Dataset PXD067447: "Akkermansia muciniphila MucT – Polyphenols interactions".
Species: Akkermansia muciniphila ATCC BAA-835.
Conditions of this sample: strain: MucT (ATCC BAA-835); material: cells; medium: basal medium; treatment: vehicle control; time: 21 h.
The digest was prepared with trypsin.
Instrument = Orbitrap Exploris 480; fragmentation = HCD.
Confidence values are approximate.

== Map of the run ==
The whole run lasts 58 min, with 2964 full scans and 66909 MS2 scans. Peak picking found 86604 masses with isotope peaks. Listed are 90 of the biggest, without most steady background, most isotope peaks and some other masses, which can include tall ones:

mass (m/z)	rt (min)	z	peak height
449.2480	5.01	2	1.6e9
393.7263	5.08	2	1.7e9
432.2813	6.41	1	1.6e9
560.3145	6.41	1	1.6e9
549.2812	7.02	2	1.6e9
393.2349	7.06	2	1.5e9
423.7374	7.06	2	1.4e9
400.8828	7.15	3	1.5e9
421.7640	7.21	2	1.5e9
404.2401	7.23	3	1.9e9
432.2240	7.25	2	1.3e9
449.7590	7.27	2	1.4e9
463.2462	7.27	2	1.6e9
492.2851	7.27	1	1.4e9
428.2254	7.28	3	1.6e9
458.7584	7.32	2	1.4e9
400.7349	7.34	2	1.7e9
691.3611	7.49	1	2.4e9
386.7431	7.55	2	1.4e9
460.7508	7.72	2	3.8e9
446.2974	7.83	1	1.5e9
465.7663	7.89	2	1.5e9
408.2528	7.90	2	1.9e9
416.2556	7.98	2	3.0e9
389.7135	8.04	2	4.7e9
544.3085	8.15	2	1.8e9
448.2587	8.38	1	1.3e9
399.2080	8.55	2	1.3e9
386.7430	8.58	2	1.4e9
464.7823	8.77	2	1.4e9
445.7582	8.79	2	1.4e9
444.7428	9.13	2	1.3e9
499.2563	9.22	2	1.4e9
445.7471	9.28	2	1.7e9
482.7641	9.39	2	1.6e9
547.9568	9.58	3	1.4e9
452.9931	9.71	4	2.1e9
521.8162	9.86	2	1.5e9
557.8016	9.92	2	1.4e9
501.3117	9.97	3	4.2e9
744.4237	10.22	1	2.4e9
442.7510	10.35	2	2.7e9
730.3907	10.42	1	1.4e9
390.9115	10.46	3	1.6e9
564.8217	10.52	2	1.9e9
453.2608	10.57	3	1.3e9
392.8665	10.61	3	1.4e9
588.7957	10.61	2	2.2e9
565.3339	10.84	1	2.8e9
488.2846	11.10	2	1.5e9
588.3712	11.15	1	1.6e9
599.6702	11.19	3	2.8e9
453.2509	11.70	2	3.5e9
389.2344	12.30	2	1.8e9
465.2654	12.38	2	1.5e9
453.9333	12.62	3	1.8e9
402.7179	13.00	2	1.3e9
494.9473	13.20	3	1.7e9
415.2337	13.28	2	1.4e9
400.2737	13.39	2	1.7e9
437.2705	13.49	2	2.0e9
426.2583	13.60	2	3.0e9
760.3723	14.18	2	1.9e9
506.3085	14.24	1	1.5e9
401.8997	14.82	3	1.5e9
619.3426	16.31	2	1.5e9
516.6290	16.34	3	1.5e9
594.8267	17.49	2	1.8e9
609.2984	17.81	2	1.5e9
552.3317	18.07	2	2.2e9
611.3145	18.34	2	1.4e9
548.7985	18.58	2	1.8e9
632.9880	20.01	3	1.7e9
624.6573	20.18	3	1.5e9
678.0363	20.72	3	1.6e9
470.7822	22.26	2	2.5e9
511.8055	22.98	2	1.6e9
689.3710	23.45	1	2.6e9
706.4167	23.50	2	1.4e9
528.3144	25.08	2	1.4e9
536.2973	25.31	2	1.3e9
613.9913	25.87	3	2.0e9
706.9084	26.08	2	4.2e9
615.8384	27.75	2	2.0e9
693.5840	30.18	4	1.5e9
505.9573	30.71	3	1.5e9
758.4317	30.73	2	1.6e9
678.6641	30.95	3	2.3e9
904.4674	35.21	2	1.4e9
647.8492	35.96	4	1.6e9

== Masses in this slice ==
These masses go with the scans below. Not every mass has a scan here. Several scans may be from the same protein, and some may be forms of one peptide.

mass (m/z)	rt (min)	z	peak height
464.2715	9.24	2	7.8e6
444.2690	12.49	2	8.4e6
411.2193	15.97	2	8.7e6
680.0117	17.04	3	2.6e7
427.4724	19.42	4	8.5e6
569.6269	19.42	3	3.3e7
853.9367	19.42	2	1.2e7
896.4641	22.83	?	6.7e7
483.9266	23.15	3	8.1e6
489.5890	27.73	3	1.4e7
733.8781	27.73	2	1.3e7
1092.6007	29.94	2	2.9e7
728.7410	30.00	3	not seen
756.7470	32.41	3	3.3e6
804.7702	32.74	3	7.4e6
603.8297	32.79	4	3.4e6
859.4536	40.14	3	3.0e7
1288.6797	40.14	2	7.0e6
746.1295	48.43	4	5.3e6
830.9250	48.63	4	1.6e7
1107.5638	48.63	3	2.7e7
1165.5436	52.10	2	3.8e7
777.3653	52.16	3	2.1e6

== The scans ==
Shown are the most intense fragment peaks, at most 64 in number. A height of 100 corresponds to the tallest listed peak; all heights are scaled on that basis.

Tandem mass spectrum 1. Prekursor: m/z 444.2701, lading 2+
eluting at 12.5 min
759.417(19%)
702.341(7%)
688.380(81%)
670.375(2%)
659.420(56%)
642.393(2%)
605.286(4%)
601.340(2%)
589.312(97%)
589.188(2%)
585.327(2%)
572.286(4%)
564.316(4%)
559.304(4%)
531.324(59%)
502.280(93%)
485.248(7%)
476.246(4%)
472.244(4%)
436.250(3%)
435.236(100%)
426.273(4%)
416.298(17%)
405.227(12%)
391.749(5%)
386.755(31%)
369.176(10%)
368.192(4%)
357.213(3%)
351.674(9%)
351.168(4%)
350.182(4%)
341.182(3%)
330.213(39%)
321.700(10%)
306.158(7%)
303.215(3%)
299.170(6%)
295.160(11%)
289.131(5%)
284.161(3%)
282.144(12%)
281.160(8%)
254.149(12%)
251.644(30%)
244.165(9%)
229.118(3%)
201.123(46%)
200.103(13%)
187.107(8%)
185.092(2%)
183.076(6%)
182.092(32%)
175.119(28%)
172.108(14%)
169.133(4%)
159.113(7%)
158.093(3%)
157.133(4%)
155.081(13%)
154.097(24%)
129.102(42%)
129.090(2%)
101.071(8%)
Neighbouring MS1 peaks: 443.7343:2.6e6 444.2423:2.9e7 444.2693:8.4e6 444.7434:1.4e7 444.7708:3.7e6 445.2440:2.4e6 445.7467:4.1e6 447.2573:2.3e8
Suggested sequence: DIKDIKR, 0.99
Source protein: Ancillary SecYEG translocon subunit/Cell division coordinator CpoB TPR domain-containing protein (Amuc_1056, B2UQZ7)
Peak assignments: 175.119 y1, 303.215 y2, 416.298 y3, 531.324 y4, 659.420 y5, 330.213 y5++, 386.755 y6++, 229.118 b2, 357.213 b3, 472.244 b4, 585.327 b5, 158.093 y1-NH3, 642.393 y5-NH3, 321.700 y5-NH3++, 284.161 b5-H2O++, 201.123 a2
Apparently also in the isolation window: QAVSPVMR/2 at m/z 444.24, with 200.103 b2, 299.170 b3, 306.158 y2, 405.227 y3, 502.280 y4, 589.312 y5, 688.380 y6, 759.417 y7

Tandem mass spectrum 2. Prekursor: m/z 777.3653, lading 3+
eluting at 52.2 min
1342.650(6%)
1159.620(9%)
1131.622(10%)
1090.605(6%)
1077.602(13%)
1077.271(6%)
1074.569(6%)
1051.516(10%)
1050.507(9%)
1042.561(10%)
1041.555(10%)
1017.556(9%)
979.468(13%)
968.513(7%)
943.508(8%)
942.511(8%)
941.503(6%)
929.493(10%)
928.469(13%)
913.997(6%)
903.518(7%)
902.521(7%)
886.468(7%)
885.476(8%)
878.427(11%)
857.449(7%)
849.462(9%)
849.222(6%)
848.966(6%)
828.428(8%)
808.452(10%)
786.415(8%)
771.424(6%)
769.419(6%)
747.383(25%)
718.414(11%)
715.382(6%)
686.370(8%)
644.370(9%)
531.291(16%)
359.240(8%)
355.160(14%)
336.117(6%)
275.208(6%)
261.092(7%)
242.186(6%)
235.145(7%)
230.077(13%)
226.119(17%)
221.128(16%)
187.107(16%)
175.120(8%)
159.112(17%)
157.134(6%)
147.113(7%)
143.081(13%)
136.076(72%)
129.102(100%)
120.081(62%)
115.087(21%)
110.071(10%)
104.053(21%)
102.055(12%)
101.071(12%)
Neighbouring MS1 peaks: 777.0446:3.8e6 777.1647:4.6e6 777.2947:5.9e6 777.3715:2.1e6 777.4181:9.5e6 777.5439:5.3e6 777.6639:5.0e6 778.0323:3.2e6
Suggested sequence: SVVDAGDPTFSGFATMCLGDIAR, 0.90
Source protein: Ancillary SecYEG translocon subunit/Cell division coordinator CpoB TPR domain-containing protein (Amuc_1056, B2UQZ7)
Peak assignments: 175.120 y1, 359.240 y3, 531.291 y5, 644.370 y6, 747.383 y7, 878.427 y8, 979.468 y9, 1050.507 y10, 187.107 b2, 159.112 a2, 104.053 imm M, 120.081 imm F, 1051.516 y10 13C

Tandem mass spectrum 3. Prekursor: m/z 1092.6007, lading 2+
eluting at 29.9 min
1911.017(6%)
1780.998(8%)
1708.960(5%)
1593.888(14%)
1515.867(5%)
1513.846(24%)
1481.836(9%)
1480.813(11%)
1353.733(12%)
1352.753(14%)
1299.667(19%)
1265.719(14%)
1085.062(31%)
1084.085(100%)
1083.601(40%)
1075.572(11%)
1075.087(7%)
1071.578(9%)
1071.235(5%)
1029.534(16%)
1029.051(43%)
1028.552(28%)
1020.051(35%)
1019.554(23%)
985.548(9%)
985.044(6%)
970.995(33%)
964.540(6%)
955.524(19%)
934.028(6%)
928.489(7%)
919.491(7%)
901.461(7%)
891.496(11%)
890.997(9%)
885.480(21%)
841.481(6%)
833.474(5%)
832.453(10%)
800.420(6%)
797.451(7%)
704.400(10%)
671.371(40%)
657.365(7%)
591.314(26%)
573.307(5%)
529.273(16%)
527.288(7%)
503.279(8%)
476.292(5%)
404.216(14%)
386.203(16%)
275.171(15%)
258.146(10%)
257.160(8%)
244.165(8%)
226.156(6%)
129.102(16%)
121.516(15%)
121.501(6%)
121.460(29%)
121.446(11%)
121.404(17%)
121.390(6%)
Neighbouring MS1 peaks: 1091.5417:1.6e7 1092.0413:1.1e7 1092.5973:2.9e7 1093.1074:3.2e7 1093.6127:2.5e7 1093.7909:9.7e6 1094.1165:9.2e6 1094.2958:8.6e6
Suggested sequence: KSLFDIQSPVRIEPAVEQK, 0.99
Source protein: Ancillary SecYEG translocon subunit/Cell division coordinator CpoB TPR domain-containing protein (Amuc_1056, B2UQZ7)
Peak assignments: 275.171 y2, 404.216 y3, 503.279 y4, 671.371 y6, 800.420 y7, 1265.719 y11, 1352.753 y12, 1480.813 y13, 1593.888 y14, 797.451 y14++, 928.489 y16++, 985.044 y17++, 1028.552 y18++, 476.292 b4, 591.314 b5, 704.400 b6, 832.453 b7, 919.491 b8, 1513.846 b13, 1780.998 b16, 890.997 b16++, 955.524 b17++, 1019.554 b18++, 129.102 y1-H2O, 257.160 y2-H2O, 258.146 y2-NH3, 386.203 y3-H2O, 1020.051 y18-NH3++, 573.307 b5-H2O, 891.496 a8, 1083.601 parent-H2O++, 1084.085 parent-NH3++, 985.548 y17++ 13C, 1029.051 y18++ 13C
Apparently also in the isolation window: MGEQVLKRLEDEVKGGGNPK/2 at m/z 1092.58, with 244.165 y2, 529.273 y6, 657.365 y7, 885.480 y9, 1299.667 b11

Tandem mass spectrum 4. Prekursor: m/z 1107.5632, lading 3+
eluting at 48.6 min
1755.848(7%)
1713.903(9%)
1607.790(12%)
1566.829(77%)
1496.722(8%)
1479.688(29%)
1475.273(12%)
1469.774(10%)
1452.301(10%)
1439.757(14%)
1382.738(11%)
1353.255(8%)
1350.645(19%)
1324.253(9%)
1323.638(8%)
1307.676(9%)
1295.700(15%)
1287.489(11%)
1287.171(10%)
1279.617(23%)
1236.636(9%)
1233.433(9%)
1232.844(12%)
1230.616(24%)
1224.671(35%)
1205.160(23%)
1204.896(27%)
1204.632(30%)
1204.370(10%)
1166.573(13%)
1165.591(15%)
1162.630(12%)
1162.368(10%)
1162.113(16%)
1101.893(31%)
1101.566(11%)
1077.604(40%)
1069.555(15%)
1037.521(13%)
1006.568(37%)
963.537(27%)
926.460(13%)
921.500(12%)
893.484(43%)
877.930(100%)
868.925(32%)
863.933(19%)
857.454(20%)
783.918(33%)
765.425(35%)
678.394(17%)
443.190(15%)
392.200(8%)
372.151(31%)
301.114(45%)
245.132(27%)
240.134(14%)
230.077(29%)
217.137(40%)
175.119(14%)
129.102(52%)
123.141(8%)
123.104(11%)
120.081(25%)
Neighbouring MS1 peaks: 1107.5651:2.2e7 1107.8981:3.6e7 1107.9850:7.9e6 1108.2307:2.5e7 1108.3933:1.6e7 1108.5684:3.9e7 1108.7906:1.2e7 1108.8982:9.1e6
Suggested sequence: DNAAAGAFYRELAEKFPSSAFALQSGGYLLR, 0.99
Source protein: Ancillary SecYEG translocon subunit/Cell division coordinator CpoB TPR domain-containing protein (Amuc_1056, B2UQZ7)
Peak assignments: 175.119 y1, 678.394 y6, 765.425 y7, 893.484 y8, 1006.568 y9, 1077.604 y10, 1224.671 y11, 1295.700 y12, 1382.738 y13, 1469.774 y14, 1566.829 y15, 783.918 y15++, 1713.903 y16, 857.454 y16++, 921.500 y17++, 1439.757 y26++, 1475.273 y27++, 230.077 b2, 301.114 b3, 372.151 b4, 443.190 b5, 1279.617 b12, 1350.645 b13, 1479.688 b14, 1607.790 b15, 877.930 b16++, 926.460 b17++, 868.925 b16-H2O++, 1101.566 parent-H2O+++, 1101.893 parent-NH3+++, 120.081 imm F

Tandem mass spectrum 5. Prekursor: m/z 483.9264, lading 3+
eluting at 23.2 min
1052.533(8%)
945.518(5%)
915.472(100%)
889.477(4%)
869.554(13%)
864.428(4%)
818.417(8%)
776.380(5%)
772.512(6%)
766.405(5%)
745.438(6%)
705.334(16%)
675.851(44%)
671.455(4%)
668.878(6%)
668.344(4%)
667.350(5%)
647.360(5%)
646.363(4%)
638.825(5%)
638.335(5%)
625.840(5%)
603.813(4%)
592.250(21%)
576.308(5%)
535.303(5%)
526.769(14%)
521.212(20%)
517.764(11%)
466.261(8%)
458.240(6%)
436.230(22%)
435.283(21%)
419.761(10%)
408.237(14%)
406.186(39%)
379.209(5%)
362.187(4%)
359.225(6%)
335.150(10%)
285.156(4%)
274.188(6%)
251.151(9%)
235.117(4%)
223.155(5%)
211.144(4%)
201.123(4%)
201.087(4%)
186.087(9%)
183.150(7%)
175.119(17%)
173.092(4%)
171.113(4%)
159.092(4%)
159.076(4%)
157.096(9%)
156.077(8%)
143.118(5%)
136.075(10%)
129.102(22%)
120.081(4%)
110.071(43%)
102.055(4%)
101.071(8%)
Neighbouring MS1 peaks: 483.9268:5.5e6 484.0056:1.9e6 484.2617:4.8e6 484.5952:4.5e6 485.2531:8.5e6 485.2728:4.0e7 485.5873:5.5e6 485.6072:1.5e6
Suggested sequence: VGQLHPLLADAGCR, 0.99
Source protein: Peptidase U32 (CXT95_11595, A0AAX0WII0)
Peak assignments: 175.119 y1, 335.150 y3, 406.186 y4, 521.212 y5, 592.250 y6, 705.334 y7, 818.417 y8, 915.472 y9, 458.240 y9++, 1052.533 y10, 526.769 y10++, 675.851 y13++, 157.096 b2, 285.156 b3, 535.303 b5, 745.438 b7, 638.335 b13++, 517.764 y10-H2O++, 638.825 y12-NH3++, 129.102 a2, 183.150 internal PL-CO, 186.087 internal GQ, 211.144 internal PL, 223.155 internal LH-CO, 235.117 internal HP, 251.151 internal LH, 379.209 internal QLH, 436.230 internal GQLH, 101.071 imm Q, 110.071 imm H

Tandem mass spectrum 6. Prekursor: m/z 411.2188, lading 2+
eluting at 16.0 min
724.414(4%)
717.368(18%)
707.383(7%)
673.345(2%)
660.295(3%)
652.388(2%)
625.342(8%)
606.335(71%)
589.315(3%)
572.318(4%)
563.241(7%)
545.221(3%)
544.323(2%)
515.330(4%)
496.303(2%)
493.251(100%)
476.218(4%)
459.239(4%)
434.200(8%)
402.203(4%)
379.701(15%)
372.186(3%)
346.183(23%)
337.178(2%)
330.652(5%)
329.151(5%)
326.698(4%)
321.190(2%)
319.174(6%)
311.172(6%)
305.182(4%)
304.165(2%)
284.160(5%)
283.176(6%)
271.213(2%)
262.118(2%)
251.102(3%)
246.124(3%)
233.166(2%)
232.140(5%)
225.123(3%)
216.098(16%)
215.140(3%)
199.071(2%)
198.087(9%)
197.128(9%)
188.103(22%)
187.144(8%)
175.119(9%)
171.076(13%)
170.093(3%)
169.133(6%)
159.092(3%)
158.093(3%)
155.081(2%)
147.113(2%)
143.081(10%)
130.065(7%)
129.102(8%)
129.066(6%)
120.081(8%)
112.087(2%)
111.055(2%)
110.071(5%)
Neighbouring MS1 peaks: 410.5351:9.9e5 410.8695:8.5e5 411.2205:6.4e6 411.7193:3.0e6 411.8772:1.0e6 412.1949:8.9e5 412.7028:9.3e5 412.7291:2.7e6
Suggested sequence: NTLFNGR, 0.99
Source protein: Peptidase U32 (CXT95_11595, A0AAX0WII0)
Peak assignments: 175.119 y1, 232.140 y2, 346.183 y3, 493.251 y4, 606.335 y5, 707.383 y6, 216.098 b2, 158.093 y1-NH3, 589.315 y5-NH3, 198.087 b2-H2O, 199.071 b2-NH3, 311.172 b3-H2O, 188.103 a2, 187.144 internal TL-CO, 197.128 internal TL-H2O, 215.140 internal TL, 262.118 internal FN, 112.087 imm R-NH3, 120.081 imm F
Apparently also in the isolation window: SWKGIPEDGSR/3 at m/z 411.21, with 319.174 y3, 434.200 y4, 563.241 y5, 572.318 b5, 660.295 y6

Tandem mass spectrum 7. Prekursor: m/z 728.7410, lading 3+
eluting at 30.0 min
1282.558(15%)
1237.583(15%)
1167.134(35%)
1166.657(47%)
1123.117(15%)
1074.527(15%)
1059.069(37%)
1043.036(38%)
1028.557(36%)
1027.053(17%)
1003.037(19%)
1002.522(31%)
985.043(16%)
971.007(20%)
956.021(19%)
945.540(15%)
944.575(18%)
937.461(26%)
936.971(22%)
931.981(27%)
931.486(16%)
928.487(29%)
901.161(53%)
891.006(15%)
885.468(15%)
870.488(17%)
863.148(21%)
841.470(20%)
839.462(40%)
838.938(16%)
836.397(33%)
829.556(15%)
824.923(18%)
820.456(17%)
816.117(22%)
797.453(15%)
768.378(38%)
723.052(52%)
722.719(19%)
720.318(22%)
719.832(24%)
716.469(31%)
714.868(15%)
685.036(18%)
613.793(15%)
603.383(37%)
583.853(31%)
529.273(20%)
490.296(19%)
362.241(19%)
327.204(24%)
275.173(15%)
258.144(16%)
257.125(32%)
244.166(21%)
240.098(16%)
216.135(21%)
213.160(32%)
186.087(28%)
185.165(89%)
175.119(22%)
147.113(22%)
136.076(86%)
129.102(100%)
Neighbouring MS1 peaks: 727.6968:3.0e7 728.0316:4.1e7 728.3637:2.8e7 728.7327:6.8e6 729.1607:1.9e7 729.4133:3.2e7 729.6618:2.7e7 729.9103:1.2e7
The same neutral mass as scan 3, at another charge and at about the same time. The peaks in common include that scan's b16++, y2, y14++, y16++, y17++ and y18++.
Suggested sequence: KSLFDIQSPVRIEPAVEQK, 0.90
Source protein: Ancillary SecYEG translocon subunit/Cell division coordinator CpoB TPR domain-containing protein (Amuc_1056, B2UQZ7)
Peak assignments: 147.113 y1, 275.173 y2, 797.453 y14++, 928.487 y16++, 985.043 y17++, 1028.557 y18++, 216.135 b2, 841.470 b15++, 891.006 b16++, 129.102 y1-H2O, 258.144 y2-NH3
Apparently also in the isolation window: VINAAISKLNSAGRDPGAAYDLLIQSKK/4 at m/z 729.16, with 213.160 b2, 327.204 b3, 362.241 y3, 490.296 y4, 603.383 y5, 716.469 y6, 829.556 y7, 944.575 y8

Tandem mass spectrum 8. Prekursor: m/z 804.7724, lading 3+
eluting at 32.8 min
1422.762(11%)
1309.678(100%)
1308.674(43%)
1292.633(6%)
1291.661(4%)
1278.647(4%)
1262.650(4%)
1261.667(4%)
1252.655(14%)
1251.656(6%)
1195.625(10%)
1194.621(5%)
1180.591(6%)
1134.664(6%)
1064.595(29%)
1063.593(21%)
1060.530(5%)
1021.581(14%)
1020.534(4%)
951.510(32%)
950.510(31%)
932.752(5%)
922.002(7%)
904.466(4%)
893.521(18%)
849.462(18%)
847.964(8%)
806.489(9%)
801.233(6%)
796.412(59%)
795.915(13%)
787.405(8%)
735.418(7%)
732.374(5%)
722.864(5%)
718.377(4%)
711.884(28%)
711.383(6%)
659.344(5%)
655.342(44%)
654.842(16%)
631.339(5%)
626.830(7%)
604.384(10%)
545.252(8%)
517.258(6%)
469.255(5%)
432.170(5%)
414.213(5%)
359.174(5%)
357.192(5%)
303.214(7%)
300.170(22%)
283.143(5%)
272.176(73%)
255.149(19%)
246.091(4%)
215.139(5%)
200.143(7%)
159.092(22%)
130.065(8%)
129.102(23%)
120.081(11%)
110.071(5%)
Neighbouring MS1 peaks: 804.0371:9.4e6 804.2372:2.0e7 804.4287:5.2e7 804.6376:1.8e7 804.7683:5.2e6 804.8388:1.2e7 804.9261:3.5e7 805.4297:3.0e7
Suggested sequence: ELAEKFPSSAFALQSGGYLLRK, 0.90
Source protein: Ancillary SecYEG translocon subunit/Cell division coordinator CpoB TPR domain-containing protein (Amuc_1056, B2UQZ7)
Peak assignments: 303.214 y2, 806.489 y7, 893.521 y8, 1021.581 y9, 1134.664 y10, 847.964 y16++, 718.377 b6, 1060.530 b10, 1278.647 b12, 129.102 y1-H2O, 215.139 a2, 120.081 imm F
Apparently also in the isolation window: WLGGMLTNMSTIRK/2 at m/z 804.43, with 300.170 b2, 357.192 b3, 414.213 b4, 545.252 b5, 735.418 y6, 849.462 y7, 950.510 y8, 1063.593 y9, 1251.656 y11, 1308.674 y12

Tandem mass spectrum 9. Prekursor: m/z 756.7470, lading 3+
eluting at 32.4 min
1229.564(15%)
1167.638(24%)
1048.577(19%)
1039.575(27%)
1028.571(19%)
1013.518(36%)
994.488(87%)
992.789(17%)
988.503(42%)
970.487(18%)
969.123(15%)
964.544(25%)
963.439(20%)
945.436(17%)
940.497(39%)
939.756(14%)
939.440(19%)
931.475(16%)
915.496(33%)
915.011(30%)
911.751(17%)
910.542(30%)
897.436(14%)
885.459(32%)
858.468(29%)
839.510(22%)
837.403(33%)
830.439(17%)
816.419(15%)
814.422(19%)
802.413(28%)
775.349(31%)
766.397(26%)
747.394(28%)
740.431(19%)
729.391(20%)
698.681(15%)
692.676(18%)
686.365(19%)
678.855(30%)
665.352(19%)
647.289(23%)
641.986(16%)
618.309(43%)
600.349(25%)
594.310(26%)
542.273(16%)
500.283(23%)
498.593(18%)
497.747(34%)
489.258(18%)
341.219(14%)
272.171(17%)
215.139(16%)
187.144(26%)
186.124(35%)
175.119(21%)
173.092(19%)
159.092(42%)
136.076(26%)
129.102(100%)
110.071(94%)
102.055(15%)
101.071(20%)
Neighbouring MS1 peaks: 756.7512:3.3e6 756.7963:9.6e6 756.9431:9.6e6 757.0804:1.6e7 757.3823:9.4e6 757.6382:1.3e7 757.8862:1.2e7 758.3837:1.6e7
Suggested sequence: LIRELDVAEQLGTTEGTLRPG, 0.99
Source protein: Peptidase U32 (CXT95_11595, A0AAX0WII0)
Peak assignments: 173.092 y2, 272.171 y5++, 600.349 y6, 729.391 y7, 830.439 y8, 931.475 y9, 988.503 y10, 740.431 b6, 839.510 b7, 910.542 b8, 1039.575 b9, 1167.638 b10, 1048.577 b19++, 970.487 y10-H2O, 101.071 imm Q, 102.055 imm E

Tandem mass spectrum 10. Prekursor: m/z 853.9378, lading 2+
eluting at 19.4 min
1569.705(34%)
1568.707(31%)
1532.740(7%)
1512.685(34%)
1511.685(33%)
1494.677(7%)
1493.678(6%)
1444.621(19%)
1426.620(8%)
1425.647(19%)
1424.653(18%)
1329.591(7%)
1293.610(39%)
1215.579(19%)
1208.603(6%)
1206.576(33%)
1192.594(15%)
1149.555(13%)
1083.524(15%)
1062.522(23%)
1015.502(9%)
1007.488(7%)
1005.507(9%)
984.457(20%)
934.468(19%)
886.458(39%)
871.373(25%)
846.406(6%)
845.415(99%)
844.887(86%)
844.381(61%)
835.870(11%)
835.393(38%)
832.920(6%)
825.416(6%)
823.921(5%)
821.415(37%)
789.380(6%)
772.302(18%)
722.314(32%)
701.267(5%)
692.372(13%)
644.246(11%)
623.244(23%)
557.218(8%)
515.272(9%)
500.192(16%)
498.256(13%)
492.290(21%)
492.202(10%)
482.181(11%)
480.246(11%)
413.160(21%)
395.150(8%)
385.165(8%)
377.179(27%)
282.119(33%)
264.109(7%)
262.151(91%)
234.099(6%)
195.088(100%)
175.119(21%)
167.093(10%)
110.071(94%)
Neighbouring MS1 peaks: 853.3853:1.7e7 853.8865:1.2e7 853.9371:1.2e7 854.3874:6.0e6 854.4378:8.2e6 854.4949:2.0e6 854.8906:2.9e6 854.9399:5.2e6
Suggested sequence: LMNRGKADEAEGLFR, 0.90
Source protein: Ancillary SecYEG translocon subunit/Cell division coordinator CpoB TPR domain-containing protein (Amuc_1056, B2UQZ7)
Peak assignments: 175.119 y1, 492.290 y4, 692.372 y6, 821.415 y7, 1007.488 y9, 1192.594 y11, 515.272 b4, 886.458 b8, 1015.502 b9, 1215.579 b11, 1532.740 b14, 845.415 parent-NH3++
Apparently also in the isolation window: HGSMSGSGAVIVMDDSR/2 at m/z 853.38, with 195.088 b2, 262.151 y2, 282.119 b3, 377.179 y3, 413.160 b4, 492.202 y4, 500.192 b5, 623.244 y5, 644.246 b7, 701.267 b8, 722.314 y6, 772.302 b9, 835.393 y7, 871.373 b10, 934.468 y8, 984.457 b11, 1005.507 y9, 1062.522 y10, 1083.524 b12, 1149.555 y11, 1206.576 y12, 1293.610 y13, 1329.591 b14, 1424.653 y14, 1444.621 b15, 1511.685 y15, 1568.707 y16

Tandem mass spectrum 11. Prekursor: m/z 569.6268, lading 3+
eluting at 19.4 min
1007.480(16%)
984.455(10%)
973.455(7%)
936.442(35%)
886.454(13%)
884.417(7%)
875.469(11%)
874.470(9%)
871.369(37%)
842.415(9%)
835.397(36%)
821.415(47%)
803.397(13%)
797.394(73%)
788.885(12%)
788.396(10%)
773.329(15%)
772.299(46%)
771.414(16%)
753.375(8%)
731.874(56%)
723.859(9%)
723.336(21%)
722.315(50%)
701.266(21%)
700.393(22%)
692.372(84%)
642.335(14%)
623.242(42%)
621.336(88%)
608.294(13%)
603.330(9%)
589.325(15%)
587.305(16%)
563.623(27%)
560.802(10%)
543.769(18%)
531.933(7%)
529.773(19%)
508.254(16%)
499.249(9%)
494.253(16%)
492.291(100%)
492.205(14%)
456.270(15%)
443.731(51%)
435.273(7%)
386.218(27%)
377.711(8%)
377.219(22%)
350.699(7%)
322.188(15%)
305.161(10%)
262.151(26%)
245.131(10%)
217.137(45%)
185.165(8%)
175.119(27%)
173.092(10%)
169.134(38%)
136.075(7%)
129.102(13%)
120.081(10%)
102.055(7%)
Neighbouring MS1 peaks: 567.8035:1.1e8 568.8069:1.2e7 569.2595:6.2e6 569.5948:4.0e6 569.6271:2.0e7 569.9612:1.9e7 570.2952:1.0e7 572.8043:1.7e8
Same neutral mass as scan 10, in a different charge state and at about the same time. Shared peaks include scan 10's b8, y1, y4, y6, y7 and y9.
Suggested sequence: LMNRGKADEAEGLFR, 0.99
Source protein: Ancillary SecYEG translocon subunit/Cell division coordinator CpoB TPR domain-containing protein (Amuc_1056, B2UQZ7)
Peak assignments: 175.119 y1, 322.188 y2, 435.273 y3, 492.291 y4, 621.336 y5, 692.372 y6, 821.415 y7, 936.442 y8, 1007.480 y9, 731.874 y13++, 797.394 y14++, 531.933 y14+++, 245.131 b2, 700.393 b6, 350.699 b6++, 386.218 b7++, 886.454 b8, 443.731 b8++, 508.254 b9++, 543.769 b10++, 608.294 b11++, 305.161 y2-NH3, 603.330 y5-H2O, 803.397 y7-H2O, 788.396 y14-H2O++, 788.885 y14-NH3++, 499.249 b9-H2O++, 217.137 a2, 563.623 parent-H2O+++, 456.270 internal NRGK, 102.055 imm E, 120.081 imm F
Apparently also in the isolation window: HGSMSGSGAVIVMDDSR/3 at m/z 569.26, with 262.151 y2, 492.205 y4, 623.242 y5, 701.266 b8, 722.315 y6, 772.299 b9, 835.397 y7, 871.369 b10, 984.455 b11

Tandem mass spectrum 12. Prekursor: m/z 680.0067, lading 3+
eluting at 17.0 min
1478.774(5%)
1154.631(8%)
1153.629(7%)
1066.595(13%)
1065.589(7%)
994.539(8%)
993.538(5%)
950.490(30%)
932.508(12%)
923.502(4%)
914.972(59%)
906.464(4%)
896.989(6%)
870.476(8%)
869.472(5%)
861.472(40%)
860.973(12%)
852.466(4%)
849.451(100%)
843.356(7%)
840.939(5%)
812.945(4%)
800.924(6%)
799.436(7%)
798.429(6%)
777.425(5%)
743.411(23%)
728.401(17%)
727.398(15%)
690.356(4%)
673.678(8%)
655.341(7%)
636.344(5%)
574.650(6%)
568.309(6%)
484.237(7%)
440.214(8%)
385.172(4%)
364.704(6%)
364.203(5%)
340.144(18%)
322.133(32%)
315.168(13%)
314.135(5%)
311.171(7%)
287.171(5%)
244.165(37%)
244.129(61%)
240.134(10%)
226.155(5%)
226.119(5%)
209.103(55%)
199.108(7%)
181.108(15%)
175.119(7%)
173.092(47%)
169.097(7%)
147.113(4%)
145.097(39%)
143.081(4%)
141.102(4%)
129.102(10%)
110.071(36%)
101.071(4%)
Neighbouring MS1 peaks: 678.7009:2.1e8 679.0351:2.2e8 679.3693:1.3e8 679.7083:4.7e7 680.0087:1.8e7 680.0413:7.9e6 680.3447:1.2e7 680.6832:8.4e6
Suggested sequence: QQLGRLGGTGFRLASCDCR, 0.60
Source protein: Peptidase U32 (CXT95_11595, A0AAX0WII0), if the peptide is right
Peak assignments: 175.119 y1, 636.344 b12++, 728.401 b14++, 101.071 a1
Apparently also in the isolation window: TAAAPAAAEKSPVAAPESAVPK/3 at m/z 678.70, with 147.113 y1, 173.092 b2, 244.129 b3, 244.165 y2, 315.168 b4, 727.398 y7, 869.472 y9, 1065.589 y11

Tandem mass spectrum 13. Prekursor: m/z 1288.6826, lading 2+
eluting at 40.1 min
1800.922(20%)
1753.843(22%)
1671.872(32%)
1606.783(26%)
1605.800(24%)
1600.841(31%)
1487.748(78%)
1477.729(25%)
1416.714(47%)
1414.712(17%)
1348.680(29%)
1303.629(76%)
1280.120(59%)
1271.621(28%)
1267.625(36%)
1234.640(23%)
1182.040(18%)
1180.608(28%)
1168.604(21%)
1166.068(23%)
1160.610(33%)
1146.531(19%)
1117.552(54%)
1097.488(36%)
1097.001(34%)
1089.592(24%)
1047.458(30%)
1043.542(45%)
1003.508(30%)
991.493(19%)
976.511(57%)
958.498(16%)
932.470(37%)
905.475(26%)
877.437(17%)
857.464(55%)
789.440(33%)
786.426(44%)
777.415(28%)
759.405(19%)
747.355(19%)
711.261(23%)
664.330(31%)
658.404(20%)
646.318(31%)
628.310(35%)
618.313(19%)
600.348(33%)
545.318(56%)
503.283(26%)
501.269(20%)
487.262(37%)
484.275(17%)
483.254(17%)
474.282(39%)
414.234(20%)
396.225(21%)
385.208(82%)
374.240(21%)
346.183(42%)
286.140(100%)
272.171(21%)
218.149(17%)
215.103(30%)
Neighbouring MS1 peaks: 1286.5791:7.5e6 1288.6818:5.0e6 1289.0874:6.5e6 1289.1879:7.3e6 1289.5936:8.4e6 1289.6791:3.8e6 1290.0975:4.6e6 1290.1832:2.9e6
Suggested sequence: AAVTASYLQAIALWNAGKEDEGVAK, 0.90
Source protein: Ancillary SecYEG translocon subunit/Cell division coordinator CpoB TPR domain-containing protein (Amuc_1056, B2UQZ7)
Peak assignments: 218.149 y2, 374.240 y4, 503.283 y5, 618.313 y6, 747.355 y7, 932.470 y9, 1003.508 y10, 1117.552 y11, 1303.629 y12, 1416.714 y13, 1487.748 y14, 1600.841 y15, 1671.872 y16, 414.234 b5, 501.269 b6, 664.330 b7, 777.415 b8, 905.475 b9, 976.511 b10, 1089.592 b11, 396.225 b5-H2O, 483.254 b6-H2O, 646.318 b7-H2O, 759.405 b8-H2O, 958.498 b10-H2O, 286.140 internal EGV
Apparently also in the isolation window: MDSYVDLFQENGGSMIMIAKGNR/2 at m/z 1288.60, with 346.183 y3, 474.282 y4, 545.318 y5, 658.404 y6, 711.261 b6, 789.440 y7, 1234.640 y12, 1348.680 y13, 1477.729 y14

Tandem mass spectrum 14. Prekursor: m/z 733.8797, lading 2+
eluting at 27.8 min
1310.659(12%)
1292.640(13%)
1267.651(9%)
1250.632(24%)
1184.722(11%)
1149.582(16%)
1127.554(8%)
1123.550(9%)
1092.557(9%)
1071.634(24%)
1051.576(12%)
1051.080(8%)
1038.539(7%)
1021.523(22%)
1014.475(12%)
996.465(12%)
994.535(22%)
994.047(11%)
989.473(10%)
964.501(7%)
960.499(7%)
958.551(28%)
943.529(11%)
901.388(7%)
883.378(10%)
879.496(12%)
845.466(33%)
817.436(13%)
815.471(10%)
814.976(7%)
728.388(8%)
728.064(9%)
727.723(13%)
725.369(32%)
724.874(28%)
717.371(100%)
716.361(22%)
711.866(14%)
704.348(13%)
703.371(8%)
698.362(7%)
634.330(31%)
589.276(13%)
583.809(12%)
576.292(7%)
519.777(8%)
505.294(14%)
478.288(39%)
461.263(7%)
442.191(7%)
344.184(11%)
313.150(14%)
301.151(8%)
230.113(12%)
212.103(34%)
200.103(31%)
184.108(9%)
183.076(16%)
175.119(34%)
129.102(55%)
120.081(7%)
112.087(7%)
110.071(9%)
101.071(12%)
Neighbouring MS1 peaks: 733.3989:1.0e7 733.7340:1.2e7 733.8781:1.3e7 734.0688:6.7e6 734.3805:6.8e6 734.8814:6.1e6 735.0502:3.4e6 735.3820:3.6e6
Suggested sequence: AQTGAGFLQDFRR, 0.99
Source protein: Peptidase U32 (CXT95_11595, A0AAX0WII0)
Peak assignments: 175.119 y1, 478.288 y3, 1038.539 y8, 519.777 y8++, 583.809 y10++, 1267.651 y11, 634.330 y11++, 698.362 y12++, 200.103 b2, 301.151 b3, 989.473 b10, 1292.640 b12, 461.263 y3-NH3, 576.292 y4-NH3, 703.371 y5-H2O, 704.348 y5-NH3, 817.436 y6-NH3, 964.501 y7-NH3, 1021.523 y8-NH3, 1092.557 y9-NH3, 1149.582 y10-NH3, 1250.632 y11-NH3, 183.076 b2-NH3, 724.874 parent-H2O++, 725.369 parent-NH3++, 230.113 internal TGA, 101.071 imm Q, 112.087 imm R-NH3, 120.081 imm F
Apparently also in the isolation window: PNTQEETTLILLKPDCVRK/3 at m/z 733.40, with 212.103 b2, 313.150 b3, 505.294 y4, 717.371 y6, 845.466 y7, 901.388 b8, 958.551 y8, 1014.475 b9, 1071.634 y9, 1127.554 b10, 1184.722 y10

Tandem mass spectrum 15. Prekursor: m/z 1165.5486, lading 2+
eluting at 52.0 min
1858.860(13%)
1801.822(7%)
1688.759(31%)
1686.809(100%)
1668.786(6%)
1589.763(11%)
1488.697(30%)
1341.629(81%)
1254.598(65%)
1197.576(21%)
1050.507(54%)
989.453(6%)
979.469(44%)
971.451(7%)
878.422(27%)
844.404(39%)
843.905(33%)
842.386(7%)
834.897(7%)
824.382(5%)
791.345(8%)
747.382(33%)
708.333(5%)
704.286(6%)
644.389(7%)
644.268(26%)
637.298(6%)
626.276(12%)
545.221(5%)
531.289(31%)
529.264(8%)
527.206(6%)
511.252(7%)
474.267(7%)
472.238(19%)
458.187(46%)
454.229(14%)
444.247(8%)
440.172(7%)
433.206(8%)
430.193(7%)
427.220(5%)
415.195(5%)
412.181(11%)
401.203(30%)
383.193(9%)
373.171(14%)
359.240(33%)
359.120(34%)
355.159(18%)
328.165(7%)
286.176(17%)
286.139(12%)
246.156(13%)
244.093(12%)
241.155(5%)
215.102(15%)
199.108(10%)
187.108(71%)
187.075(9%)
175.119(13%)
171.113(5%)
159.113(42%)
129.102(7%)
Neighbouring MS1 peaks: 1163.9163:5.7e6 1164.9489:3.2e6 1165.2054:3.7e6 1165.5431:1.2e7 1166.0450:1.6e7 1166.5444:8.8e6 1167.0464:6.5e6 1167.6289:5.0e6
The same neutral mass as scan 2, in a different charge state and at about the same time. Shared peaks include scan 2's b2, y1, y3, y5, y7, y8, y9 and y10.
Suggested sequence: SVVDAGDPTFSGFATMCLGDIAR, 0.99
Source protein: Ancillary SecYEG translocon subunit/Cell division coordinator CpoB TPR domain-containing protein (Amuc_1056, B2UQZ7)
Peak assignments: 175.119 y1, 246.156 y2, 359.240 y3, 474.267 y4, 531.289 y5, 747.382 y7, 878.422 y8, 979.469 y9, 1050.507 y10, 1197.576 y11, 1254.598 y12, 1341.629 y13, 1488.697 y14, 1686.809 y16, 843.905 y16++, 1801.822 y17, 1858.860 y18, 187.108 b2, 286.176 b3, 401.203 b4, 472.238 b5, 529.264 b6, 842.386 b9, 989.453 b10, 1668.786 y16-H2O, 834.897 y16-H2O++, 383.193 b4-H2O, 454.229 b5-H2O, 511.252 b6-H2O, 626.276 b7-H2O, 824.382 b9-H2O, 971.451 b10-H2O, 159.113 a2, 444.247 a5, 171.113 internal LG, 199.108 internal PT, 215.102 internal VD, 244.093 internal DAG, 286.139 internal VDA, 359.120 internal DAGD, 433.206 internal PTFS, 637.298 internal PTFSGF, 844.404 y16++ 13C

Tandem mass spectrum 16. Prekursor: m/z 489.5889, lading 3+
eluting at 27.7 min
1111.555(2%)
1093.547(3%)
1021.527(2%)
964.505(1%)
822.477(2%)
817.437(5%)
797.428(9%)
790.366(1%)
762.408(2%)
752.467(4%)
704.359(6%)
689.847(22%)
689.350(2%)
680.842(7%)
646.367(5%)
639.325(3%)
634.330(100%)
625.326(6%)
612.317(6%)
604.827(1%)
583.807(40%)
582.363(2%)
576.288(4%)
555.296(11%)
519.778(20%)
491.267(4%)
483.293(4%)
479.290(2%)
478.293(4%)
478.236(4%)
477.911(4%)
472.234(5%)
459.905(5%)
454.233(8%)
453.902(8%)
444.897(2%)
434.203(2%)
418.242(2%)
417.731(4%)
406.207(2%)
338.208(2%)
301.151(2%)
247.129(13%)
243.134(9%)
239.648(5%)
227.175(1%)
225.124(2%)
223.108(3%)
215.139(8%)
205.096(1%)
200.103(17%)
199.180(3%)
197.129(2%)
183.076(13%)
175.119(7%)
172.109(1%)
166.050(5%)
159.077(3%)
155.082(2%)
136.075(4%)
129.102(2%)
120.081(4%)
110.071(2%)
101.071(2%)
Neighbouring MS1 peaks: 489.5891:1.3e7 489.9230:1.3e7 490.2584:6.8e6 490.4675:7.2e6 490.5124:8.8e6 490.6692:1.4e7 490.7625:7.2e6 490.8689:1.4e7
Same neutral mass as scan 14, in a different charge state and at about the same time. Shared peaks include scan 14's b2, b3, y1, y3, y8++, y10++ and y11++.
Suggested sequence: AQTGAGFLQDFRR, 0.99
Source protein: Peptidase U32 (CXT95_11595, A0AAX0WII0)
Peak assignments: 175.119 y1, 478.293 y3, 239.648 y3++, 417.731 y6++, 491.267 y7++, 519.778 y8++, 555.296 y9++, 583.807 y10++, 634.330 y11++, 200.103 b2, 301.151 b3, 576.288 y4-NH3, 817.437 y6-NH3, 964.505 y7-NH3, 1021.527 y8-NH3, 625.326 y11-H2O++, 689.350 y12-H2O++, 689.847 y12-NH3++, 183.076 b2-NH3, 172.109 a2, 159.077 internal TG, 205.096 internal GF, 101.071 imm Q, 120.081 imm F

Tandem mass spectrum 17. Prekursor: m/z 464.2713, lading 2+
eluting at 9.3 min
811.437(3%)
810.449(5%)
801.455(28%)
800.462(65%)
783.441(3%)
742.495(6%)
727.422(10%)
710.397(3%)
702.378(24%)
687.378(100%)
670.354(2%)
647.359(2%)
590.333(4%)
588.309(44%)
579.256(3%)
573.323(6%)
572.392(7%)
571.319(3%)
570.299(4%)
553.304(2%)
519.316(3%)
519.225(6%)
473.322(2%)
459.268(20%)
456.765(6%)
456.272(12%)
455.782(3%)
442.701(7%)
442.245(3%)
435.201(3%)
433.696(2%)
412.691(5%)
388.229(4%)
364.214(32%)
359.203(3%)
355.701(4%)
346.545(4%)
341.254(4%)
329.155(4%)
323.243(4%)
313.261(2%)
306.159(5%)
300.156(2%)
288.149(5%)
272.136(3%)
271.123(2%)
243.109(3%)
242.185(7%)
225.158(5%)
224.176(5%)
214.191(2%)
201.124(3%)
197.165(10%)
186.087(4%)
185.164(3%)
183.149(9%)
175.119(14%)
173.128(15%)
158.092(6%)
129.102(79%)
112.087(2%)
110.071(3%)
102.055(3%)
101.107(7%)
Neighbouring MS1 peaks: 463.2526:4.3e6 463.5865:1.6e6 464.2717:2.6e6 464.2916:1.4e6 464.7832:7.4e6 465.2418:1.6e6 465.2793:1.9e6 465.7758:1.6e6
Suggested sequence: TVPLGERR, 0.75
Source protein: Peptidase U32 (CXT95_11595, A0AAX0WII0), if the peptide is right
Peak assignments: 175.119 y1, 727.422 y6, 364.214 y6++, 201.124 b2, 158.092 y1-NH3, 442.245 y3-H2O, 710.397 y6-NH3, 355.701 y6-NH3++, 173.128 a2, 102.055 imm E, 112.087 imm R-NH3

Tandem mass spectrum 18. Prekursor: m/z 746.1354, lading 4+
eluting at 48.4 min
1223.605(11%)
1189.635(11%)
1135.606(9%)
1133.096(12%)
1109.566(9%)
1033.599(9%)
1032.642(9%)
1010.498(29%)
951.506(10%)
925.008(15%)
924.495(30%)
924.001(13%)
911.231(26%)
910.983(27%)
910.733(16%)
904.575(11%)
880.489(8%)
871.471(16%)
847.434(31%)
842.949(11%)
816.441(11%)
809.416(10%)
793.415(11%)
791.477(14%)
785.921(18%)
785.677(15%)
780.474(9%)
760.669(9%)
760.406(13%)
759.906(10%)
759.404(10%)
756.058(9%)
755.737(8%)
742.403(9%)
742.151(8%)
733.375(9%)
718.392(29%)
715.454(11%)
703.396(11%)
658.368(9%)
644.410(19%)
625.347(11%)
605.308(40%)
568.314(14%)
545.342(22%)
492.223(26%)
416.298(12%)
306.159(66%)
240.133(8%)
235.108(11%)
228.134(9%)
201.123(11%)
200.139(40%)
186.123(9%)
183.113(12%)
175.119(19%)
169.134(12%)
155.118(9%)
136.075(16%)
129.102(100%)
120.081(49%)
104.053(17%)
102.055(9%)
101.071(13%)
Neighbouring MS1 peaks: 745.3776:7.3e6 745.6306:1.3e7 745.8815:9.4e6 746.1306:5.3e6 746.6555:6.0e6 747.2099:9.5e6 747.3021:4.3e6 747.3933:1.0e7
Suggested sequence: unassigned

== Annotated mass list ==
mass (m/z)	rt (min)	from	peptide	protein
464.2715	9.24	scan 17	TVPLGERR (uncertain)	Peptidase U32 (A0AAX0WII0), if the peptide is right
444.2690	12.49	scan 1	DIKDIKR	Ancillary SecYEG translocon subunit/Cell division coordinator CpoB TPR domain-containing protein (B2UQZ7)
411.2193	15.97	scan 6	NTLFNGR	Peptidase U32 (A0AAX0WII0)
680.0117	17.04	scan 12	QQLGRLGGTGFRLASCDCR (uncertain)	Peptidase U32 (A0AAX0WII0), if the peptide is right
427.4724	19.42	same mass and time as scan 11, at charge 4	LMNRGKADEAEGLFR	Ancillary SecYEG translocon subunit/Cell division coordinator CpoB TPR domain-containing protein (B2UQZ7)
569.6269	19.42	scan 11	LMNRGKADEAEGLFR	Ancillary SecYEG translocon subunit/Cell division coordinator CpoB TPR domain-containing protein (B2UQZ7)
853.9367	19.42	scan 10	LMNRGKADEAEGLFR	Ancillary SecYEG translocon subunit/Cell division coordinator CpoB TPR domain-containing protein (B2UQZ7)
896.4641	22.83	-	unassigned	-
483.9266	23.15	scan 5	VGQLHPLLADAGCR	Peptidase U32 (A0AAX0WII0)
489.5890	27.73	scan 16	AQTGAGFLQDFRR	Peptidase U32 (A0AAX0WII0)
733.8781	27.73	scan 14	AQTGAGFLQDFRR	Peptidase U32 (A0AAX0WII0)
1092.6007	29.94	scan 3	KSLFDIQSPVRIEPAVEQK	Ancillary SecYEG translocon subunit/Cell division coordinator CpoB TPR domain-containing protein (B2UQZ7)
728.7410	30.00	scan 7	KSLFDIQSPVRIEPAVEQK	Ancillary SecYEG translocon subunit/Cell division coordinator CpoB TPR domain-containing protein (B2UQZ7)
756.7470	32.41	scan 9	LIRELDVAEQLGTTEGTLRPG	Peptidase U32 (A0AAX0WII0)
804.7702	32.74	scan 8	ELAEKFPSSAFALQSGGYLLRK	Ancillary SecYEG translocon subunit/Cell division coordinator CpoB TPR domain-containing protein (B2UQZ7)
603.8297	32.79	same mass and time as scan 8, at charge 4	ELAEKFPSSAFALQSGGYLLRK	Ancillary SecYEG translocon subunit/Cell division coordinator CpoB TPR domain-containing protein (B2UQZ7)
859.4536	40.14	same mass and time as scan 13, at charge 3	AAVTASYLQAIALWNAGKEDEGVAK	Ancillary SecYEG translocon subunit/Cell division coordinator CpoB TPR domain-containing protein (B2UQZ7)
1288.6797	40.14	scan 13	AAVTASYLQAIALWNAGKEDEGVAK	Ancillary SecYEG translocon subunit/Cell division coordinator CpoB TPR domain-containing protein (B2UQZ7)
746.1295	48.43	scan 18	unassigned	-
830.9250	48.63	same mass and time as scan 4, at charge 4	DNAAAGAFYRELAEKFPSSAFALQSGGYLLR	Ancillary SecYEG translocon subunit/Cell division coordinator CpoB TPR domain-containing protein (B2UQZ7)
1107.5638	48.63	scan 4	DNAAAGAFYRELAEKFPSSAFALQSGGYLLR	Ancillary SecYEG translocon subunit/Cell division coordinator CpoB TPR domain-containing protein (B2UQZ7)
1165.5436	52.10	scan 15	SVVDAGDPTFSGFATMCLGDIAR	Ancillary SecYEG translocon subunit/Cell division coordinator CpoB TPR domain-containing protein (B2UQZ7)
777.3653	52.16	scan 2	SVVDAGDPTFSGFATMCLGDIAR	Ancillary SecYEG translocon subunit/Cell division coordinator CpoB TPR domain-containing protein (B2UQZ7)

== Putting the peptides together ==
- Scans 1, 2, 3, 4, 7, 8, 10, 11, 13 and 15: 7 peptides of Ancillary SecYEG translocon subunit/Cell division coordinator CpoB TPR domain-containing protein (Amuc_1056, B2UQZ7). These scans cover residues 2-8, 106-130, 155-192 and 196-245 of its 245 residues.
- Scans 5, 6, 9, 14 and 16: 4 peptides of Peptidase U32 (CXT95_11595, A0AAX0WII0). These scans cover residues 744-777 and 815-835 of its 835 residues. Scans 12 and 17 may belong here too.